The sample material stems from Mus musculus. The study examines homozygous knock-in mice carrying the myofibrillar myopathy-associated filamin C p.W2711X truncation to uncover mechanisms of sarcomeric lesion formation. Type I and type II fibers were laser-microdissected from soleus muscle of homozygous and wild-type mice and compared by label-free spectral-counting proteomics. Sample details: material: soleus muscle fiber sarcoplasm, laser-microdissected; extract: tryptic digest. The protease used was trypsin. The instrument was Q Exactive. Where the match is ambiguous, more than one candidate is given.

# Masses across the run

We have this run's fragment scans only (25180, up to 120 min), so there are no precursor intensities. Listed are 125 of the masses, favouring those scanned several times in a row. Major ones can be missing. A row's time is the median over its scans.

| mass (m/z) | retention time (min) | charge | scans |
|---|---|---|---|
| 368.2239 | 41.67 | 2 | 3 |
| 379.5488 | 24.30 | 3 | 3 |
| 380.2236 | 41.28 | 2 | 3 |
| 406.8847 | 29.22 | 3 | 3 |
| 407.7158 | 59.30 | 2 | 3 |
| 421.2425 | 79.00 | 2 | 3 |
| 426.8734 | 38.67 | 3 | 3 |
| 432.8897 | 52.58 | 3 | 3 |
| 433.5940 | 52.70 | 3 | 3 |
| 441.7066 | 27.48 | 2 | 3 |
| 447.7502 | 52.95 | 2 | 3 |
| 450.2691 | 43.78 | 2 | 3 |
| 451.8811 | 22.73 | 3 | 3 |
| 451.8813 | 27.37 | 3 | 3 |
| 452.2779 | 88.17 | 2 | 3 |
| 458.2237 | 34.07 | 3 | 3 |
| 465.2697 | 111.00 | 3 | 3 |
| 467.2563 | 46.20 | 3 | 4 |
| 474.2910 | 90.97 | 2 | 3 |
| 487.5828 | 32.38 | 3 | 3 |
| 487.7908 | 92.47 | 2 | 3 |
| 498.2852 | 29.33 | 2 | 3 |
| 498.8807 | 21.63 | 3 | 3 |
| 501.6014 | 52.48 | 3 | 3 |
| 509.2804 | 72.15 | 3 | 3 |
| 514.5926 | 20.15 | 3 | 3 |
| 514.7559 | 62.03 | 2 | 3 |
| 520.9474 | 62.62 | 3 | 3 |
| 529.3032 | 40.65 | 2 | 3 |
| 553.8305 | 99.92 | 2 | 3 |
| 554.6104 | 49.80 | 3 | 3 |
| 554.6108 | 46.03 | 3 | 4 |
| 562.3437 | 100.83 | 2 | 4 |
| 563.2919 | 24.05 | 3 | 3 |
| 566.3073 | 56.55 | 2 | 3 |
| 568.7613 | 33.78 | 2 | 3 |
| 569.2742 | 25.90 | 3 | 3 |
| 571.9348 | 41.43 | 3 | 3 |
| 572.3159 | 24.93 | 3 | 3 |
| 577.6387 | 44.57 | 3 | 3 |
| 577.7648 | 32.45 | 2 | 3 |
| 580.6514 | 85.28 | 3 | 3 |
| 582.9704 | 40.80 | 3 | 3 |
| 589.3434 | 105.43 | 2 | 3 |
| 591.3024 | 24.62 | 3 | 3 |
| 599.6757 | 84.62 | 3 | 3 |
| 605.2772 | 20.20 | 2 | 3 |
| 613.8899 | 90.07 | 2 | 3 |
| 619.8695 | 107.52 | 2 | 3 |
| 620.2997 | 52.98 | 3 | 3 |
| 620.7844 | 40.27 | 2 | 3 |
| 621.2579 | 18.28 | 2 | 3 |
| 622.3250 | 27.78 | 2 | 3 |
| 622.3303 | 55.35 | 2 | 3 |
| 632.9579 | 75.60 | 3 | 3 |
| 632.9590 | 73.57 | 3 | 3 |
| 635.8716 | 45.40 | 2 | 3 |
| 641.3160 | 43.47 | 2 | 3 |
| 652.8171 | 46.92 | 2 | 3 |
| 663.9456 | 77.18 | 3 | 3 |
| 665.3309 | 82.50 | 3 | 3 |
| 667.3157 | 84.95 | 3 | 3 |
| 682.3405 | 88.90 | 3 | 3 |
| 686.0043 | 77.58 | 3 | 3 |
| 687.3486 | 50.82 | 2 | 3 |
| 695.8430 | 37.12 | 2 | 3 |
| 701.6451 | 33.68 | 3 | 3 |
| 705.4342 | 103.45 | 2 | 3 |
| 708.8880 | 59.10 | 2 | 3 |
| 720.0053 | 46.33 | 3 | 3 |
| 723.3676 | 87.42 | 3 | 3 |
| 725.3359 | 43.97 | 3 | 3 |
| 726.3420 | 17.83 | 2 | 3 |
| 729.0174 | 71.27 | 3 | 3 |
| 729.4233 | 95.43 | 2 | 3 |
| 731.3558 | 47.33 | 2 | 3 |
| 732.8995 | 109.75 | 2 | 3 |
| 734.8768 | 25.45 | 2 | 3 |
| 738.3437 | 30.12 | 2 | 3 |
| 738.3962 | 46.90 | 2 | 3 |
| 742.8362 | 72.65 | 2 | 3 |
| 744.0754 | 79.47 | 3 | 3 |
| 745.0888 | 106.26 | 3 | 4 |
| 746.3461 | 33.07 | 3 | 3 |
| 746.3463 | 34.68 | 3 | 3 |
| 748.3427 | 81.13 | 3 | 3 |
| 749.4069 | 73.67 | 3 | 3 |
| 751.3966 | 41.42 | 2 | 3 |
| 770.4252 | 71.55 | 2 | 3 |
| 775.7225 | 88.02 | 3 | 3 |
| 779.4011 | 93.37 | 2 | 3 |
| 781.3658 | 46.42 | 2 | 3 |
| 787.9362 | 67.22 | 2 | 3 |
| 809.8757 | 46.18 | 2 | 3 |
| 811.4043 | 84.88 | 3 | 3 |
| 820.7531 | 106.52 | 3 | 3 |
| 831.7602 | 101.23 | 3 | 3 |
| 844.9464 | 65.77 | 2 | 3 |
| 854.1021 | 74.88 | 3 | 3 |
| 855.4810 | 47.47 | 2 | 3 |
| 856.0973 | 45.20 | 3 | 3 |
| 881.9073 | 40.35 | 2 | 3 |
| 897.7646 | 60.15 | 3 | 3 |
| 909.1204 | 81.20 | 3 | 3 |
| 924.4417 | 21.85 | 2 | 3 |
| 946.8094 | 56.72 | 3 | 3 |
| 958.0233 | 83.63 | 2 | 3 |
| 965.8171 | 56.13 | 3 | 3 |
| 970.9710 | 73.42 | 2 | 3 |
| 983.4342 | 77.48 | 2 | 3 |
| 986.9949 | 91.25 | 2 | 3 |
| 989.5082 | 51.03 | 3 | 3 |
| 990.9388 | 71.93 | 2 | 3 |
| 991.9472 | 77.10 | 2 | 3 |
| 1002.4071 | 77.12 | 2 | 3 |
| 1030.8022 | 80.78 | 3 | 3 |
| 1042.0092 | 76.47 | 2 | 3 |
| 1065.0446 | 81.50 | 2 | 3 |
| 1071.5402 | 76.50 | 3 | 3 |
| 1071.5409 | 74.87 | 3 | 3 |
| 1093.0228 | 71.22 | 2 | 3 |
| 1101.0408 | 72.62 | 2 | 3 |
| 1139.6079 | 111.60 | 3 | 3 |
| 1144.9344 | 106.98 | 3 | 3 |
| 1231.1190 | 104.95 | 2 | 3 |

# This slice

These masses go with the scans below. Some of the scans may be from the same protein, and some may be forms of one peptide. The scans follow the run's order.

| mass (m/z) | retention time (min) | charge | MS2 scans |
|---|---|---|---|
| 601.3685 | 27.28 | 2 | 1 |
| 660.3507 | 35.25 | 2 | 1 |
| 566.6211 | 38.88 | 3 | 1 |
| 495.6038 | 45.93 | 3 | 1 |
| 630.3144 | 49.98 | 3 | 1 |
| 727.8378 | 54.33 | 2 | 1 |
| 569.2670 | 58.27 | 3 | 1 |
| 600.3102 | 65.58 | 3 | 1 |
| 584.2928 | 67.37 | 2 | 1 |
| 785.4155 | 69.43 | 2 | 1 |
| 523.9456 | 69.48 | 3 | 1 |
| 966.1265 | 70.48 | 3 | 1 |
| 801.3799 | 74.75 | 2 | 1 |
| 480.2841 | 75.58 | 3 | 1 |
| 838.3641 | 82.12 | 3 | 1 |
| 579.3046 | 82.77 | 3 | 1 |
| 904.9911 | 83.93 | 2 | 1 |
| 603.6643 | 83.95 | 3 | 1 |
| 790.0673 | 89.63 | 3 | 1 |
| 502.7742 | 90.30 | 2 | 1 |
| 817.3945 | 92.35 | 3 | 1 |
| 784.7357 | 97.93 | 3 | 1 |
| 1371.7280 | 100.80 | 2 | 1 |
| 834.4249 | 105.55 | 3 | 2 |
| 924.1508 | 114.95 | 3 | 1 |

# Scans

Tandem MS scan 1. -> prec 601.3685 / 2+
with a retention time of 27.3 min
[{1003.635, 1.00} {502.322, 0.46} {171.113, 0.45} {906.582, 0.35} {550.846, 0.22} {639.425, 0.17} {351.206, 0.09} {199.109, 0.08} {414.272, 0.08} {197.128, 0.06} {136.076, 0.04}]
What each peak is:
| m/z | ion |
|---|---|
| 1003.635 | y10+ |
| 502.322 | y10++ |
| 171.113 | a2+ |
| 906.582 | y9+ |
| 550.846 | y11++ |
| 639.425 | y6+ |
| 199.109 | b2+ |
| 414.272 | y4+ |
| 197.128 | internal-PV |
Top candidate: TPPPVAPKPAVK
Confidence in the match: 90%
From: Synaptopodin-2 (Synpo2, Q91YE8)

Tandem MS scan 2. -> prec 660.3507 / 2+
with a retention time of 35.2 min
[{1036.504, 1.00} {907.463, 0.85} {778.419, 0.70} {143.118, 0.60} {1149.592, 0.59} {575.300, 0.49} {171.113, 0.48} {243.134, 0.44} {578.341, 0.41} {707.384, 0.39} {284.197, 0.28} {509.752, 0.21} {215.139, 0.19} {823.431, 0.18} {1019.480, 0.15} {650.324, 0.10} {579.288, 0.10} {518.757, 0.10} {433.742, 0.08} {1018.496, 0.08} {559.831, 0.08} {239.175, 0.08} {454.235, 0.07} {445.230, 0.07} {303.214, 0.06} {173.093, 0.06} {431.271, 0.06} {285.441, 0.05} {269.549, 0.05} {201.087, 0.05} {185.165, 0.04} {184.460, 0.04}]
What each peak is:
| m/z | ion |
|---|---|
| 1036.504 | y8+ |
| 907.463 | y7+ |
| 778.419 | y6+ |
| 143.118 | a2+ |
| 1149.592 | y9+ |
| 575.300 | y9++ |
| 171.113 | b2+ |
| 243.134 | internal-LE |
| 578.341 | y4+ |
| 707.384 | y5+ |
| 284.197 | b3+ |
| 509.752 | y8-H2O++ |
| 215.139 | internal-LE-CO |
| 1019.480 | y8-NH3+ |
| 518.757 | y8++ |
| 1018.496 | y8-H2O+ |
| 454.235 | y7++ |
| 445.230 | y7-H2O++ |
| 303.214 | y2+ |
| 173.093 | internal-EA-CO |
| 431.271 | y3+ |
| 201.087 | internal-EA |
Top candidate: AVLEEAEFQRK
Confidence in the match: 99%
From: Myomesin 2 (Myom2, Q14BI5)

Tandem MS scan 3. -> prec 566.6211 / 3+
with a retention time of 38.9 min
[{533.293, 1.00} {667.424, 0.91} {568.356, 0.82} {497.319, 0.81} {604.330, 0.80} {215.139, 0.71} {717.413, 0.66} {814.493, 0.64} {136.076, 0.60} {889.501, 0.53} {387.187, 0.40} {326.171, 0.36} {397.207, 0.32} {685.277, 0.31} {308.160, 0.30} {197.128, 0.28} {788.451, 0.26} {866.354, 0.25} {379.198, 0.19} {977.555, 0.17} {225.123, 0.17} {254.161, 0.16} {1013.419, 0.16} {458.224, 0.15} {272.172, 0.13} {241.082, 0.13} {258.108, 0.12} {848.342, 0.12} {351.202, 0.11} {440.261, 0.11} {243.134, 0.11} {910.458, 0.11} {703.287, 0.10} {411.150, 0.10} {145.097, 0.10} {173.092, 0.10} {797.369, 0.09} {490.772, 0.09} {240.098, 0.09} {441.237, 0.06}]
What each peak is:
| m/z | ion |
|---|---|
| 667.424 | y6+ |
| 568.356 | y5+ |
| 497.319 | y4+ |
| 814.493 | y7+ |
| 136.076 | imm Y |
| 866.354 | b8-H2O+ |
| 977.555 | y8+ |
| 1013.419 | b9-H2O+ |
| 241.082 | b2-NH3+ |
| 258.108 | b2+ |
| 703.287 | b7-H2O+ |
| 240.098 | b2-H2O+ |
Top candidate: QESTSTSYFVAPRPK
Confidence in the match: 90%
From: Synaptopodin-2 (Synpo2, Q91YE8)

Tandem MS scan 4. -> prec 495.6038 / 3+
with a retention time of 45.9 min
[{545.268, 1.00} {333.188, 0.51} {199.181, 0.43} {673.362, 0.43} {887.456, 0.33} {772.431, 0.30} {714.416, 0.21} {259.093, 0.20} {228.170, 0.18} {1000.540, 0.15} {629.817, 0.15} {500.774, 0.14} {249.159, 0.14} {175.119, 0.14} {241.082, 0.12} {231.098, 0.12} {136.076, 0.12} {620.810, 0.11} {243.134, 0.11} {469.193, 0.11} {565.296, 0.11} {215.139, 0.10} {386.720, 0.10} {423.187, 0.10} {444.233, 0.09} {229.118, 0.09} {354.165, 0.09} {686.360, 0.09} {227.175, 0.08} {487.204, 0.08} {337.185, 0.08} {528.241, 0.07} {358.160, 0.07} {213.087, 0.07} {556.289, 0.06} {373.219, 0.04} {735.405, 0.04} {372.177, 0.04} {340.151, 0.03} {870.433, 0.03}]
What each peak is:
| m/z | ion |
|---|---|
| 545.268 | y5+ |
| 333.188 | y3+ |
| 199.181 | a2+ |
| 673.362 | y6+ |
| 887.456 | y8+ |
| 772.431 | y7+ |
| 259.093 | internal-EE |
| 228.170 | internal-VK |
| 1000.540 | y9+ |
| 629.817 | y11++ |
| 500.774 | y9++ |
| 175.119 | y1+ |
| 241.082 | internal-EE-H2O |
| 231.098 | internal-EE-CO |
| 620.810 | y11-H2O++ |
| 243.134 | internal-IE |
| 565.296 | y10++ |
| 215.139 | internal-IE-CO |
| 386.720 | y7++ |
| 444.233 | y8++ |
| 229.118 | internal-LD |
| 354.165 | internal-IEE-H2O |
| 686.360 | y12++ |
| 227.175 | b2+ |
| 487.204 | internal-EELD |
| 337.185 | y6++ |
| 528.241 | y5-NH3+ |
| 358.160 | internal-ELD |
| 213.087 | internal-PD |
| 556.289 | y10-H2O++ |
| 372.177 | internal-IEE |
| 340.151 | internal-ELD-H2O |
| 870.433 | y8-NH3+ |
Top candidate: IIEELDVKPDGTR
Confidence in the match: 99%
From: Collagen alpha-3(VI) chain (Col6a3, E9PWQ3)

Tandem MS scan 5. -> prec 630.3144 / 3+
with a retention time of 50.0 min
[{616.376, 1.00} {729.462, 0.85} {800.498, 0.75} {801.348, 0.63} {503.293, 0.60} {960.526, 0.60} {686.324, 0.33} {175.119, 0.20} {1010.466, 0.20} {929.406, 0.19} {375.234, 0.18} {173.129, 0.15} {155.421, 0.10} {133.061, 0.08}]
What each peak is:
| m/z | ion |
|---|---|
| 616.376 | y5+ |
| 729.462 | y6+ |
| 800.498 | y7+ |
| 801.348 | b8+ |
| 503.293 | y4+ |
| 960.526 | y8+ |
| 686.324 | b7+ |
| 175.119 | y1+ |
| 929.406 | b9+ |
| 375.234 | y3+ |
Top candidate: GNRGDSVDQC(cam)ALIQSIR
Confidence in the match: 99%
From: Collagen alpha-3(VI) chain (Col6a3, E9PWQ3)

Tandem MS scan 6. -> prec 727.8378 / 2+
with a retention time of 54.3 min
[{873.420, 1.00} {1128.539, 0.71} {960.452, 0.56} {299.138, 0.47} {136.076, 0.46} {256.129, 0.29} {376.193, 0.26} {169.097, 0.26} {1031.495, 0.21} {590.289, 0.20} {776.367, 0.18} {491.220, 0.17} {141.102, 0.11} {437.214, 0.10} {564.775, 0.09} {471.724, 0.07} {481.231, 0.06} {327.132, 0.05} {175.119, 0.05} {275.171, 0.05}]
What each peak is:
| m/z | ion |
|---|---|
| 873.420 | y7+ |
| 1128.539 | y10+ |
| 960.452 | y8+ |
| 299.138 | a2+ |
| 136.076 | imm Y |
| 256.129 | internal-PAS |
| 376.193 | y3+ |
| 169.097 | internal-PA |
| 1031.495 | y9+ |
| 590.289 | y5+ |
| 776.367 | y6+ |
| 491.220 | y4+ |
| 141.102 | internal-PA-CO |
| 437.214 | y7++ |
| 564.775 | y10++ |
| 471.724 | y8-H2O++ |
| 327.132 | b2+ |
| 175.119 | y1+ |
Top candidate: YYPASPWVDNSR
Confidence in the match: 99%
From: Voltage-dependent calcium channel subunit alpha-2/delta-1 (Cacna2d1, O08532)

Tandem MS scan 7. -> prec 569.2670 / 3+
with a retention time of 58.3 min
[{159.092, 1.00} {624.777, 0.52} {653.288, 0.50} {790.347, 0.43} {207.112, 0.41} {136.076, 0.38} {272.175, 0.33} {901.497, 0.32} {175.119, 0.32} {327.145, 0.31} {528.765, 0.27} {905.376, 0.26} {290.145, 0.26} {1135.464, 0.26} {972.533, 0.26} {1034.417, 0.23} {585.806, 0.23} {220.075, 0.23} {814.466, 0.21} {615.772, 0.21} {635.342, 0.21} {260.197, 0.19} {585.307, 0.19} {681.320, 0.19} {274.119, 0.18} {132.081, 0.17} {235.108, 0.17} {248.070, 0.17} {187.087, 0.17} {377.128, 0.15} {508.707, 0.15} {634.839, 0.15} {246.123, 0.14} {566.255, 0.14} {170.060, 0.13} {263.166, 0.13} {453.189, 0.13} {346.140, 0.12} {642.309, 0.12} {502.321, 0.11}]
What each peak is:
| m/z | ion |
|---|---|
| 159.092 | imm W |
| 624.777 | y10++ |
| 653.288 | y5+ |
| 790.347 | y6+ |
| 207.112 | internal-SF-CO |
| 175.119 | y1+ |
| 327.145 | y5++ |
| 905.376 | y7+ |
| 290.145 | y2+ |
| 1135.464 | y9+ |
| 1034.417 | y8+ |
| 615.772 | y10-H2O++ |
| 681.320 | y11++ |
| 274.119 | internal-SW |
| 235.108 | internal-SF |
| 508.707 | y8-H2O++ |
| 246.123 | internal-SW-CO |
| 566.255 | y4+ |
| 453.189 | y7++ |
Top candidate: ASWILTEDHSFEDR
Confidence in the match: 99%
From: Ryanodine receptor 1 (Ryr1, E9PZQ0)

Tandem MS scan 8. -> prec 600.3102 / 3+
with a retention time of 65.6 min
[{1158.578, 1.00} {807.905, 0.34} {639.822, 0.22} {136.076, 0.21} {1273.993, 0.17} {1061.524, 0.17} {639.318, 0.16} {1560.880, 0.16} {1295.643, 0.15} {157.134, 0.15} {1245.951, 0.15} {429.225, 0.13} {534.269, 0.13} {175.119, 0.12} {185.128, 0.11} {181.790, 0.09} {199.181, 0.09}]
What each peak is:
| m/z | ion |
|---|---|
| 1158.578 | y10+ |
| 807.905 | y14++ |
| 639.822 | y11-H2O++ M+1 |
| 136.076 | imm Y |
| 1061.524 | y9+ |
| 639.318 | y11-H2O++ |
| 1295.643 | y11+ |
| 157.134 | a2+ |
| 534.269 | y4+ |
| 175.119 | y1+ |
| 185.128 | b2+ |
Top candidate: LAYGVHPVEVAEEVMR
Confidence in the match: 90%
From: Dehydrogenase/reductase SDR family member 7C (Dhrs7c, Q8CHS7)

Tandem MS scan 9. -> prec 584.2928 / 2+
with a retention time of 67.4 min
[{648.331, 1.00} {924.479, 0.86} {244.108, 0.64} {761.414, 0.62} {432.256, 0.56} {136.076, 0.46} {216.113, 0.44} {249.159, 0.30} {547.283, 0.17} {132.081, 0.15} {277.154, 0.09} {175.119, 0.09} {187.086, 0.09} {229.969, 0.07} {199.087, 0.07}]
What each peak is:
| m/z | ion |
|---|---|
| 648.331 | y6+ |
| 924.479 | y8+ |
| 244.108 | b2+ |
| 761.414 | y7+ |
| 432.256 | y4+ |
| 136.076 | imm Y |
| 216.113 | a2+ |
| 249.159 | internal-YL-CO |
| 547.283 | y5+ |
| 277.154 | internal-YL |
| 175.119 | y1+ |
Top candidate: GWYLTDLSGR
Confidence in the match: 99%
From: Laminin subunit alpha-2 (Lama2, Q60675)

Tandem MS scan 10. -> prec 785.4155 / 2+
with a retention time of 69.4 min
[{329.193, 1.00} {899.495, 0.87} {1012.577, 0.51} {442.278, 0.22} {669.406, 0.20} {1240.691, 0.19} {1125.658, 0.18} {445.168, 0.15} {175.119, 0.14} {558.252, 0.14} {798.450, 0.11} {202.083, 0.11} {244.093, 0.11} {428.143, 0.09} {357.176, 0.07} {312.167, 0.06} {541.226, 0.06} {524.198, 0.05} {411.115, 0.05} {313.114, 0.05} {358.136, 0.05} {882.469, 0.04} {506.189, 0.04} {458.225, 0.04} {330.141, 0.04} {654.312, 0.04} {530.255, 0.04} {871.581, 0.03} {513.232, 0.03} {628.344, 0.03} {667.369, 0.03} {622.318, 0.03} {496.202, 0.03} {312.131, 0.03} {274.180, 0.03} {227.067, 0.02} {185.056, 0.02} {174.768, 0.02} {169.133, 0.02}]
What each peak is:
| m/z | ion |
|---|---|
| 329.193 | y3+ |
| 899.495 | y8+ |
| 1012.577 | y9+ |
| 442.278 | y4+ |
| 669.406 | y6+ |
| 1240.691 | y11+ |
| 1125.658 | y10+ |
| 445.168 | b4+ |
| 175.119 | y1+ |
| 558.252 | b5+ |
| 798.450 | y7+ |
| 202.083 | b2+ |
| 244.093 | internal-QD |
| 428.143 | b4-NH3+ |
| 357.176 | internal-QDL |
| 312.167 | y3-NH3+ |
| 541.226 | b5-NH3+ |
| 313.114 | b3-NH3+ |
| 358.136 | internal-NQD |
| 882.469 | y8-NH3+ |
| 458.225 | internal-ITEN |
| 330.141 | b3+ |
| 654.312 | b6-NH3+ |
| 530.255 | a5+ |
| 312.131 | b3-H2O+ |
| 185.056 | b2-NH3+ |
Top candidate: SNQDLITENLLPGR
Confidence in the match: 99%
From: Ryanodine receptor 1 (Ryr1, E9PZQ0)

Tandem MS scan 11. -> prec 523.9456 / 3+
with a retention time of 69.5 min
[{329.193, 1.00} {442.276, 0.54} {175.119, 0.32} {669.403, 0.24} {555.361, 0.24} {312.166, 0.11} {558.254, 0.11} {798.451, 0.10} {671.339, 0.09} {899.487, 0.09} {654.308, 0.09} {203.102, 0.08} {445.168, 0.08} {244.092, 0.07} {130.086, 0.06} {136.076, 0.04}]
Same neutral mass as scan 10, in a different charge state and at about the same time. Shared peaks include scan 10's b4+, b5+, y1+, y3+, y4+, y6+, y7+ and y8+.
What each peak is:
| m/z | ion |
|---|---|
| 329.193 | y3+ |
| 442.276 | y4+ |
| 175.119 | y1+ |
| 669.403 | y6+ |
| 555.361 | y5+ |
| 312.166 | y3-NH3+ |
| 558.254 | b5+ |
| 798.451 | y7+ |
| 671.339 | b6+ |
| 899.487 | y8+ |
| 654.308 | b6-NH3+ |
| 445.168 | b4+ |
| 244.092 | internal-QD |
Top candidate: SNQDLITENLLPGR
Confidence in the match: 99%
From: Ryanodine receptor 1 (Ryr1, E9PZQ0)

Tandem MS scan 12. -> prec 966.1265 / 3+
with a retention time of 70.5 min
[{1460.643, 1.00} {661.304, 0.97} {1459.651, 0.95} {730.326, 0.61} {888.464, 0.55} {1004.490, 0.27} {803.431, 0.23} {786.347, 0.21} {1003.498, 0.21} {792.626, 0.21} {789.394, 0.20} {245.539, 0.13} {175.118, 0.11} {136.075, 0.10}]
What each peak is:
| m/z | ion |
|---|---|
| 1460.643 | y12+ M+1 |
| 661.304 | y5+ |
| 1459.651 | y12+ |
| 730.326 | y12++ |
| 888.464 | y7+ |
| 803.431 | b7+ |
| 1003.498 | y8+ |
| 789.394 | y6+ |
| 175.118 | y1+ |
| 136.075 | imm Y |
Top candidate: KLEFDGLYITEQPEDDDVKGQWDR
Confidence in the match: 90%
From: Ryanodine receptor 1 (Ryr1, E9PZQ0)

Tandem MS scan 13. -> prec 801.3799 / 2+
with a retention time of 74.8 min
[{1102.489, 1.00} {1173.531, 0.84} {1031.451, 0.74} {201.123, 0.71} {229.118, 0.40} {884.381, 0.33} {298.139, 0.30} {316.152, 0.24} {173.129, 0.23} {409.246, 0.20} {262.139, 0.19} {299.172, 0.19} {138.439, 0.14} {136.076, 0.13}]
What each peak is:
| m/z | ion |
|---|---|
| 1102.489 | y9+ |
| 1173.531 | y10+ |
| 1031.451 | y8+ |
| 201.123 | a2+ |
| 229.118 | b2+ |
| 884.381 | y7+ |
| 298.139 | b3-H2O+ |
| 316.152 | b3+ |
| 262.139 | y2+ |
| 136.076 | imm Y |
Top candidate: VESLAAFAEC(cam)YVDK
Confidence in the match: 99%
From: Ryanodine receptor 1 (Ryr1, E9PZQ0)

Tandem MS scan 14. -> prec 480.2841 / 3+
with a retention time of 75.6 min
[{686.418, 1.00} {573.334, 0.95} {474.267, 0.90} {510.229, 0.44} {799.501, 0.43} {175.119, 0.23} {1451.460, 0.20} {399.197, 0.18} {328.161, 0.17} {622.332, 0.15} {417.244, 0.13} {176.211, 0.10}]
What each peak is:
| m/z | ion |
|---|---|
| 686.418 | y6+ |
| 573.334 | y5+ |
| 474.267 | y4+ |
| 510.229 | b6-NH3+ |
| 799.501 | y7+ |
| 175.119 | y1+ |
| 328.161 | b4+ |
| 622.332 | b7-H2O+ |
| 417.244 | y3+ |
Top candidate: QAGAQALILVGLER
Confidence in the match: 99%
From: Collagen alpha-3(VI) chain (Col6a3, E9PWQ3)

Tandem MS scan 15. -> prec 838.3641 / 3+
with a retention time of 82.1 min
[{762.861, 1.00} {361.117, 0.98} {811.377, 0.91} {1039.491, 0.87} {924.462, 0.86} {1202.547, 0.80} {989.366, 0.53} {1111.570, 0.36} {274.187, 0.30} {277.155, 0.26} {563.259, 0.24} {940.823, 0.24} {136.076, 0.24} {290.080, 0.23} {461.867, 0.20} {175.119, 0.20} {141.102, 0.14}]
What each peak is:
| m/z | ion |
|---|---|
| 762.861 | y13++ |
| 361.117 | b3+ |
| 811.377 | y6+ |
| 1039.491 | y8+ |
| 924.462 | y7+ |
| 1202.547 | y9+ |
| 989.366 | b8+ |
| 274.187 | y2+ |
| 563.259 | y4+ |
| 136.076 | imm Y |
| 290.080 | b2+ |
| 175.119 | y1+ |
Top candidate: C(cam)EAWTDPEPGPAYDLTFC(cam)EVR
Confidence in the match: 99%
From: Myomesin 2 (Myom2, Q14BI5)

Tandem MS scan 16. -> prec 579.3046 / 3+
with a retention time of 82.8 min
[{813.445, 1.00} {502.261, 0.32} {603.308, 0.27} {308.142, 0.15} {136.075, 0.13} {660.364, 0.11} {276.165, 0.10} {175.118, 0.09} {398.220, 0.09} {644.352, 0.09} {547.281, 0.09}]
What each peak is:
| m/z | ion |
|---|---|
| 813.445 | y7+ |
| 502.261 | y4+ |
| 603.308 | y5+ |
| 136.075 | imm Y |
| 276.165 | y2+ |
| 175.118 | y1+ |
| 398.220 | y7-H2O++ |
Top candidate: SMLSEYIVPLTPETR
Confidence in the match: 90%
From: Ryanodine receptor 1 (Ryr1, E9PZQ0)

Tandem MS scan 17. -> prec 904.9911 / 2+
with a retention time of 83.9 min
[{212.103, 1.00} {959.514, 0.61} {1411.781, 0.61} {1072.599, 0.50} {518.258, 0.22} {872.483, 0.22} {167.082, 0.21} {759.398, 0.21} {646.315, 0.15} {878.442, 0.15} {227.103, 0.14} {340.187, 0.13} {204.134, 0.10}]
What each peak is:
| m/z | ion |
|---|---|
| 212.103 | internal-PN |
| 959.514 | y9+ |
| 1411.781 | y13+ |
| 1072.599 | y10+ |
| 518.258 | y5+ |
| 872.483 | y8+ |
| 759.398 | y7+ |
| 646.315 | y6+ |
| 227.103 | internal-PE |
| 340.187 | internal-PEL |
| 204.134 | y2+ |
Top candidate: VSPNPELLSLLQNAEGK
Confidence in the match: 99%
From: Synaptopodin-2 (Synpo2, Q91YE8)

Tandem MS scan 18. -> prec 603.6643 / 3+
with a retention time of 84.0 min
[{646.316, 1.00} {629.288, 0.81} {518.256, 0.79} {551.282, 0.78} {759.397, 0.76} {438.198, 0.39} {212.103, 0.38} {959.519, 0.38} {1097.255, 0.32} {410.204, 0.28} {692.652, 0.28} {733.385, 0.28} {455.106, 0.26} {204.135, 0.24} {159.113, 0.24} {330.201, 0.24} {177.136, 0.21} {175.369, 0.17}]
The same neutral mass as scan 17, at another charge and at about the same time. The peaks in common include that scan's y2+, y5+, y6+, y7+ and y9+.
What each peak is:
| m/z | ion |
|---|---|
| 646.316 | y6+ |
| 629.288 | y6-NH3+ |
| 518.256 | y5+ |
| 551.282 | internal-PNPEL |
| 759.397 | y7+ |
| 438.198 | internal-PNPE |
| 212.103 | internal-PN |
| 959.519 | y9+ |
| 204.135 | y2+ |
| 159.113 | a2+ |
Top candidate: VSPNPELLSLLQNAEGK
Confidence in the match: 90%
From: Synaptopodin-2 (Synpo2, Q91YE8)

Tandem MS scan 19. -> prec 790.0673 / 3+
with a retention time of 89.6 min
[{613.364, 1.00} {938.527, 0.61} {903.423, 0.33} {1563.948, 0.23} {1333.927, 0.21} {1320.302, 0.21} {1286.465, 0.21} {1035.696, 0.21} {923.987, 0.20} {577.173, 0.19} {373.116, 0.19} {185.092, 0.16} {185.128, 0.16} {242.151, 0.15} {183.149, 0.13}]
What each peak is:
| m/z | ion |
|---|---|
| 613.364 | y5+ |
| 938.527 | y8+ |
| 373.116 | internal-C(cam)PD |
| 185.128 | b2+ |
Top candidate: AILGLPNSVEEM(ox)C(cam)PDIPVLER
Confidence in the match: 60%
From: Ryanodine receptor 1 (Ryr1, E9PZQ0), if the peptide is right

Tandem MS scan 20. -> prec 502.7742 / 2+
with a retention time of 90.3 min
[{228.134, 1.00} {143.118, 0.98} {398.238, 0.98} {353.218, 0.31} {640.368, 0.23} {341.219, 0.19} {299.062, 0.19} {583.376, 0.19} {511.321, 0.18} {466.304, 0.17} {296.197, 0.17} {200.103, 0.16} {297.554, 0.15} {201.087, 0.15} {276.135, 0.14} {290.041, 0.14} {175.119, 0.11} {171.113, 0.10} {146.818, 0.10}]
What each peak is:
| m/z | ion |
|---|---|
| 228.134 | b2+ |
| 143.118 | a1+ |
| 398.238 | b4+ |
| 640.368 | b6+ |
| 341.219 | b3+ |
| 511.321 | b5+ |
| 200.103 | y2-H2O+ |
| 201.087 | y2-NH3+ |
| 276.135 | internal-FQ |
| 171.113 | b1+ |
Top candidate: (cam)-LGLGLEFQA
Confidence in the match: 90%
From: Non-selective voltage-gated ion channel VDAC1 (Vdac1, Q60932)

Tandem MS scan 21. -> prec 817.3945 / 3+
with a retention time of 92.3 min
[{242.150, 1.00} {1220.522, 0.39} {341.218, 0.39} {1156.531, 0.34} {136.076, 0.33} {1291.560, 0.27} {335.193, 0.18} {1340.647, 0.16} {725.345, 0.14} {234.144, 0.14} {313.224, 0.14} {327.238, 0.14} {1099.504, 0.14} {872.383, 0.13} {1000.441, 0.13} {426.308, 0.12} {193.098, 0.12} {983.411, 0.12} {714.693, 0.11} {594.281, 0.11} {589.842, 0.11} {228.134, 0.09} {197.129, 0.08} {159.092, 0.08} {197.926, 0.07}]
What each peak is:
| m/z | ion |
|---|---|
| 242.150 | b3+ |
| 1220.522 | y10+ |
| 341.218 | b4+ |
| 1156.531 | y10-CH4SO+ |
| 136.076 | imm Y |
| 1291.560 | y11+ |
| 335.193 | y3+ |
| 1340.647 | y12-CH4SO+ |
| 725.345 | y6+ |
| 234.144 | y2+ |
| 313.224 | a4+ |
| 1099.504 | y9-CH4SO+ |
| 872.383 | y7+ |
| 1000.441 | y8+ |
| 983.411 | y8-NH3+ |
| 594.281 | y5-NH3+ |
| 159.092 | y3-H2O++ |
Top candidate: GALVLGYEGWLAGYQM(ox)NFETSK
Confidence in the match: 90%
From: Non-selective voltage-gated ion channel VDAC1 (Vdac1, Q60932)

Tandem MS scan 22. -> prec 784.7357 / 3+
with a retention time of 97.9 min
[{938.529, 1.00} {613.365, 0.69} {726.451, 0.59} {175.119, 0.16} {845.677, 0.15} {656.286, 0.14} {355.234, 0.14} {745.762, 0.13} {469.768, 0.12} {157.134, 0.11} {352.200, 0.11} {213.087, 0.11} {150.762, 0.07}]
What each peak is:
| m/z | ion |
|---|---|
| 938.529 | y8+ |
| 613.365 | y5+ |
| 726.451 | y6+ |
| 175.119 | y1+ |
| 656.286 | internal-PNSVEE |
| 355.234 | b4+ |
| 469.768 | y8++ |
| 157.134 | a2+ |
| 213.087 | internal-PD |
Top candidate: AILGLPNSVEEMC(cam)PDIPVLER
Confidence in the match: 90%
From: Ryanodine receptor 1 (Ryr1, E9PZQ0)

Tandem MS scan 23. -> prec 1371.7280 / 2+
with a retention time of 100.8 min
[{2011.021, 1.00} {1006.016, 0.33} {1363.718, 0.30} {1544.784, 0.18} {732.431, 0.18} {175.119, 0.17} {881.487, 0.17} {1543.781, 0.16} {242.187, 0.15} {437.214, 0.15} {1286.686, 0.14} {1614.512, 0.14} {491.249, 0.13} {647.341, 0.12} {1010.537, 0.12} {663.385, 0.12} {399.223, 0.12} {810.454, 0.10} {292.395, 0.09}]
What each peak is:
| m/z | ion |
|---|---|
| 2011.021 | y16+ |
| 1006.016 | y16++ |
| 1544.784 | y12+ M+1 |
| 732.431 | b6+ |
| 175.119 | y1+ |
| 881.487 | y7+ |
| 1543.781 | y12+ |
| 242.187 | b2+ |
| 437.214 | y3+ |
| 491.249 | internal-IEFT |
| 1010.537 | y8+ |
| 663.385 | y5+ |
| 810.454 | y6+ |
Top candidate: IKIEFTPEQIEEFKEAFLLFDR
Confidence in the match: 90%
From: Myosin light chain 3 (Myl3, P09542)

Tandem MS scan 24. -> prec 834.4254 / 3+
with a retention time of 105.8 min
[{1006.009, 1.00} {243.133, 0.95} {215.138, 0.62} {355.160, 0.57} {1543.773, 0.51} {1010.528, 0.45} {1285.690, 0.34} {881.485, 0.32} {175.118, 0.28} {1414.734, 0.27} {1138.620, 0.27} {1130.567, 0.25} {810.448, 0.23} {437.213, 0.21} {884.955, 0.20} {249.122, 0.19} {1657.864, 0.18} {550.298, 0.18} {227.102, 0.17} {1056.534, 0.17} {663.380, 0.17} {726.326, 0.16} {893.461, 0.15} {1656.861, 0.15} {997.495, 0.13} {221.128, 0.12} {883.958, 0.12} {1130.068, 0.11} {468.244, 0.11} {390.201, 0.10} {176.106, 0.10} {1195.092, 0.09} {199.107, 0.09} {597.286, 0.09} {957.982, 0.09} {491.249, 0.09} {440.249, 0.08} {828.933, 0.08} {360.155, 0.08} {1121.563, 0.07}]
Compared with scan 23, the neutral mass is about 241.19 Da lighter. Recurring here: that scan's y1+, y3+, y5+, y6+, y7+, y8+, y12+ and y16++. Shifted by that mass: scan 23's b6+ to 491.249 (b4+ here).
What each peak is:
| m/z | ion |
|---|---|
| 1006.009 | y16++ |
| 243.133 | b2+ |
| 215.138 | a2+ |
| 355.160 | internal-PEQ |
| 1543.773 | y12+ |
| 1010.528 | y8+ |
| 1285.690 | y10+ |
| 881.485 | y7+ |
| 175.118 | y1+ |
| 1414.734 | y11+ |
| 1138.620 | y9+ |
| 1130.567 | y18++ M+1 |
| 810.448 | y6+ |
| 437.213 | y3+ |
| 249.122 | internal-FT |
| 1657.864 | y13+ M+1 |
| 550.298 | y4+ |
| 227.102 | internal-PE |
| 1056.534 | y17++ |
| 663.380 | y5+ |
| 726.326 | internal-PEQIEE |
| 1656.861 | y13+ |
| 997.495 | y16-NH3++ |
| 221.128 | internal-FT-CO |
| 883.958 | y14-H2O++ |
| 1130.068 | y18++ |
| 468.244 | internal-PEQI |
| 390.201 | b3+ |
| 199.107 | internal-TP |
| 597.286 | internal-PEQIE |
| 491.249 | b4+ |
| 828.933 | y13++ |
| 1121.563 | y18-NH3++ |
Top candidate: IEFTPEQIEEFKEAFLLFDR
Confidence in the match: 99%
From: Myosin light chain 3 (Myl3, P09542)

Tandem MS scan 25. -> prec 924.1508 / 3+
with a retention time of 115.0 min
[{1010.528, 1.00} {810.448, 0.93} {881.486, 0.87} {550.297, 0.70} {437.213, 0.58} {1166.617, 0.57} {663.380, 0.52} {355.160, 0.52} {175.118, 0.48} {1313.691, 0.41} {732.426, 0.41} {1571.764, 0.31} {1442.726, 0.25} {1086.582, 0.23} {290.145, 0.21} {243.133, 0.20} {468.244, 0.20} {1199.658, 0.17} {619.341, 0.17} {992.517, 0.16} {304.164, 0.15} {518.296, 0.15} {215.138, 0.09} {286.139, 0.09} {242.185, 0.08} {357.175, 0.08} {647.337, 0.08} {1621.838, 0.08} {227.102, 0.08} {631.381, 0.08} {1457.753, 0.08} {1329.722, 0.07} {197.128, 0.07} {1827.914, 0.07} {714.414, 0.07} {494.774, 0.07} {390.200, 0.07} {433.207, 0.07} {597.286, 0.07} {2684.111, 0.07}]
Compared with scan 23, the neutral mass is about 27.99 Da heavier. The peaks in common include that scan's b2+, b6+, y1+, y3+, y5+, y6+, y7+ and y8+. Shifted by that mass: that scan's y12+ to 1571.764.
What each peak is:
| m/z | ion |
|---|---|
| 1010.528 | y8+ |
| 810.448 | y6+ |
| 881.486 | y7+ |
| 550.297 | y4+ |
| 437.213 | y3+ |
| 1166.617 | y9+ |
| 663.380 | y5+ |
| 355.160 | internal-PEQ |
| 175.118 | y1+ |
| 1313.691 | y10+ |
| 732.426 | b6+ |
| 1571.764 | y12+ |
| 1442.726 | y11+ |
| 1086.582 | b9+ |
| 290.145 | y2+ |
| 243.133 | internal-IE |
| 468.244 | internal-PEQI |
| 1199.658 | b10+ |
| 992.517 | y8-H2O+ |
| 304.164 | internal-FK(fo) |
| 518.296 | internal-KIEF |
| 215.138 | internal-IE-CO |
| 286.139 | internal-K(fo)E |
| 242.185 | b2+ |
| 357.175 | internal-K(fo)EA |
| 227.102 | internal-PE |
| 631.381 | b5+ |
| 1457.753 | b12+ |
| 714.414 | b6-H2O+ |
| 390.200 | internal-IEF |
| 433.207 | internal-EFK(fo) |
| 597.286 | internal-PEQIE |
Top candidate: IKIEFTPEQIEEFK(fo)EAFLLFDR
Confidence in the match: 90%
From: Myosin light chain 3 (Myl3, P09542)

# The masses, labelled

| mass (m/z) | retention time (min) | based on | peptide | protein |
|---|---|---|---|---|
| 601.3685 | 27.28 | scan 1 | TPPPVAPKPAVK | Synpo2 |
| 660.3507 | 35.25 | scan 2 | AVLEEAEFQRK | Myom2 |
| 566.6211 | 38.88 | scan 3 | QESTSTSYFVAPRPK | Synpo2 |
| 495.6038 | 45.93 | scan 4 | IIEELDVKPDGTR | Col6a3 |
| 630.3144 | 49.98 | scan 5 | GNRGDSVDQC(cam)ALIQSIR | Col6a3 |
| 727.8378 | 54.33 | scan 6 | YYPASPWVDNSR | Cacna2d1 |
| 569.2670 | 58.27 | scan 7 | ASWILTEDHSFEDR | Ryr1 |
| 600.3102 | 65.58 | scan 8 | LAYGVHPVEVAEEVMR | Dhrs7c |
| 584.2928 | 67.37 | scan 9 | GWYLTDLSGR | Lama2 |
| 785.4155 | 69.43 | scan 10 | SNQDLITENLLPGR | Ryr1 |
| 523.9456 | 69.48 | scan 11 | SNQDLITENLLPGR | Ryr1 |
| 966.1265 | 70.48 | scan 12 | KLEFDGLYITEQPEDDDVKGQWDR | Ryr1 |
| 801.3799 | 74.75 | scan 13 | VESLAAFAEC(cam)YVDK | Ryr1 |
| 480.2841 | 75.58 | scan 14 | QAGAQALILVGLER | Col6a3 |
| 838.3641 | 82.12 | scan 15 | C(cam)EAWTDPEPGPAYDLTFC(cam)EVR | Myom2 |
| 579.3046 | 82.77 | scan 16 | SMLSEYIVPLTPETR | Ryr1 |
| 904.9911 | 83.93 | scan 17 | VSPNPELLSLLQNAEGK | Synpo2 |
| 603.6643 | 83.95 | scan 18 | VSPNPELLSLLQNAEGK | Synpo2 |
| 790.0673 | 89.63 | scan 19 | AILGLPNSVEEM(ox)C(cam)PDIPVLER (uncertain) | Ryr1, if the peptide is right |
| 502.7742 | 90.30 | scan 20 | (cam)-LGLGLEFQA | Vdac1 |
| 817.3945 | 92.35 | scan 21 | GALVLGYEGWLAGYQM(ox)NFETSK | Vdac1 |
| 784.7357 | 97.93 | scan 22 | AILGLPNSVEEMC(cam)PDIPVLER | Ryr1 |
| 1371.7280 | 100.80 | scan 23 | IKIEFTPEQIEEFKEAFLLFDR | Myl3 |
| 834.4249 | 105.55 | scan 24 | IEFTPEQIEEFKEAFLLFDR | Myl3 |
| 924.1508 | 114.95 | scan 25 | IKIEFTPEQIEEFK(fo)EAFLLFDR | Myl3 |

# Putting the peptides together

- Scans 1, 3, 17 and 18: 3 peptides of Synaptopodin-2 (Synpo2, Q91YE8). These scans cover residues 696-712, 744-755 and 1053-1067 of its 1087 residues.
- Scans 2 and 15: 2 peptides of Myomesin 2 (Myom2, Q14BI5). These scans cover residues 805-825 and 1112-1122 of its 1463 residues.
- Scans 4, 5 and 14: 3 peptides of Collagen alpha-3(VI) chain (Col6a3, E9PWQ3). These scans cover residues 861-873, 1968-1981 and 2365-2381 of its 3284 residues.
- Scans 7, 10, 11, 12, 13, 16 and 22: 6 peptides of Ryanodine receptor 1 (Ryr1, E9PZQ0). These scans cover residues 617-630, 1730-1744, 1956-1969, 3229-3249, 3660-3673 and 4678-4701 of its 5035 residues. Scan 19 may belong here too.
- Scans 20 and 21: 2 peptides of Non-selective voltage-gated ion channel VDAC1 (Vdac1, Q60932). These scans cover residues 153-174 and 288-296 of its 296 residues.
- Scans 23, 24 and 25: 2 peptides of Myosin light chain 3 (Myl3, P09542). These scans cover residues 51-72 of its 204 residues.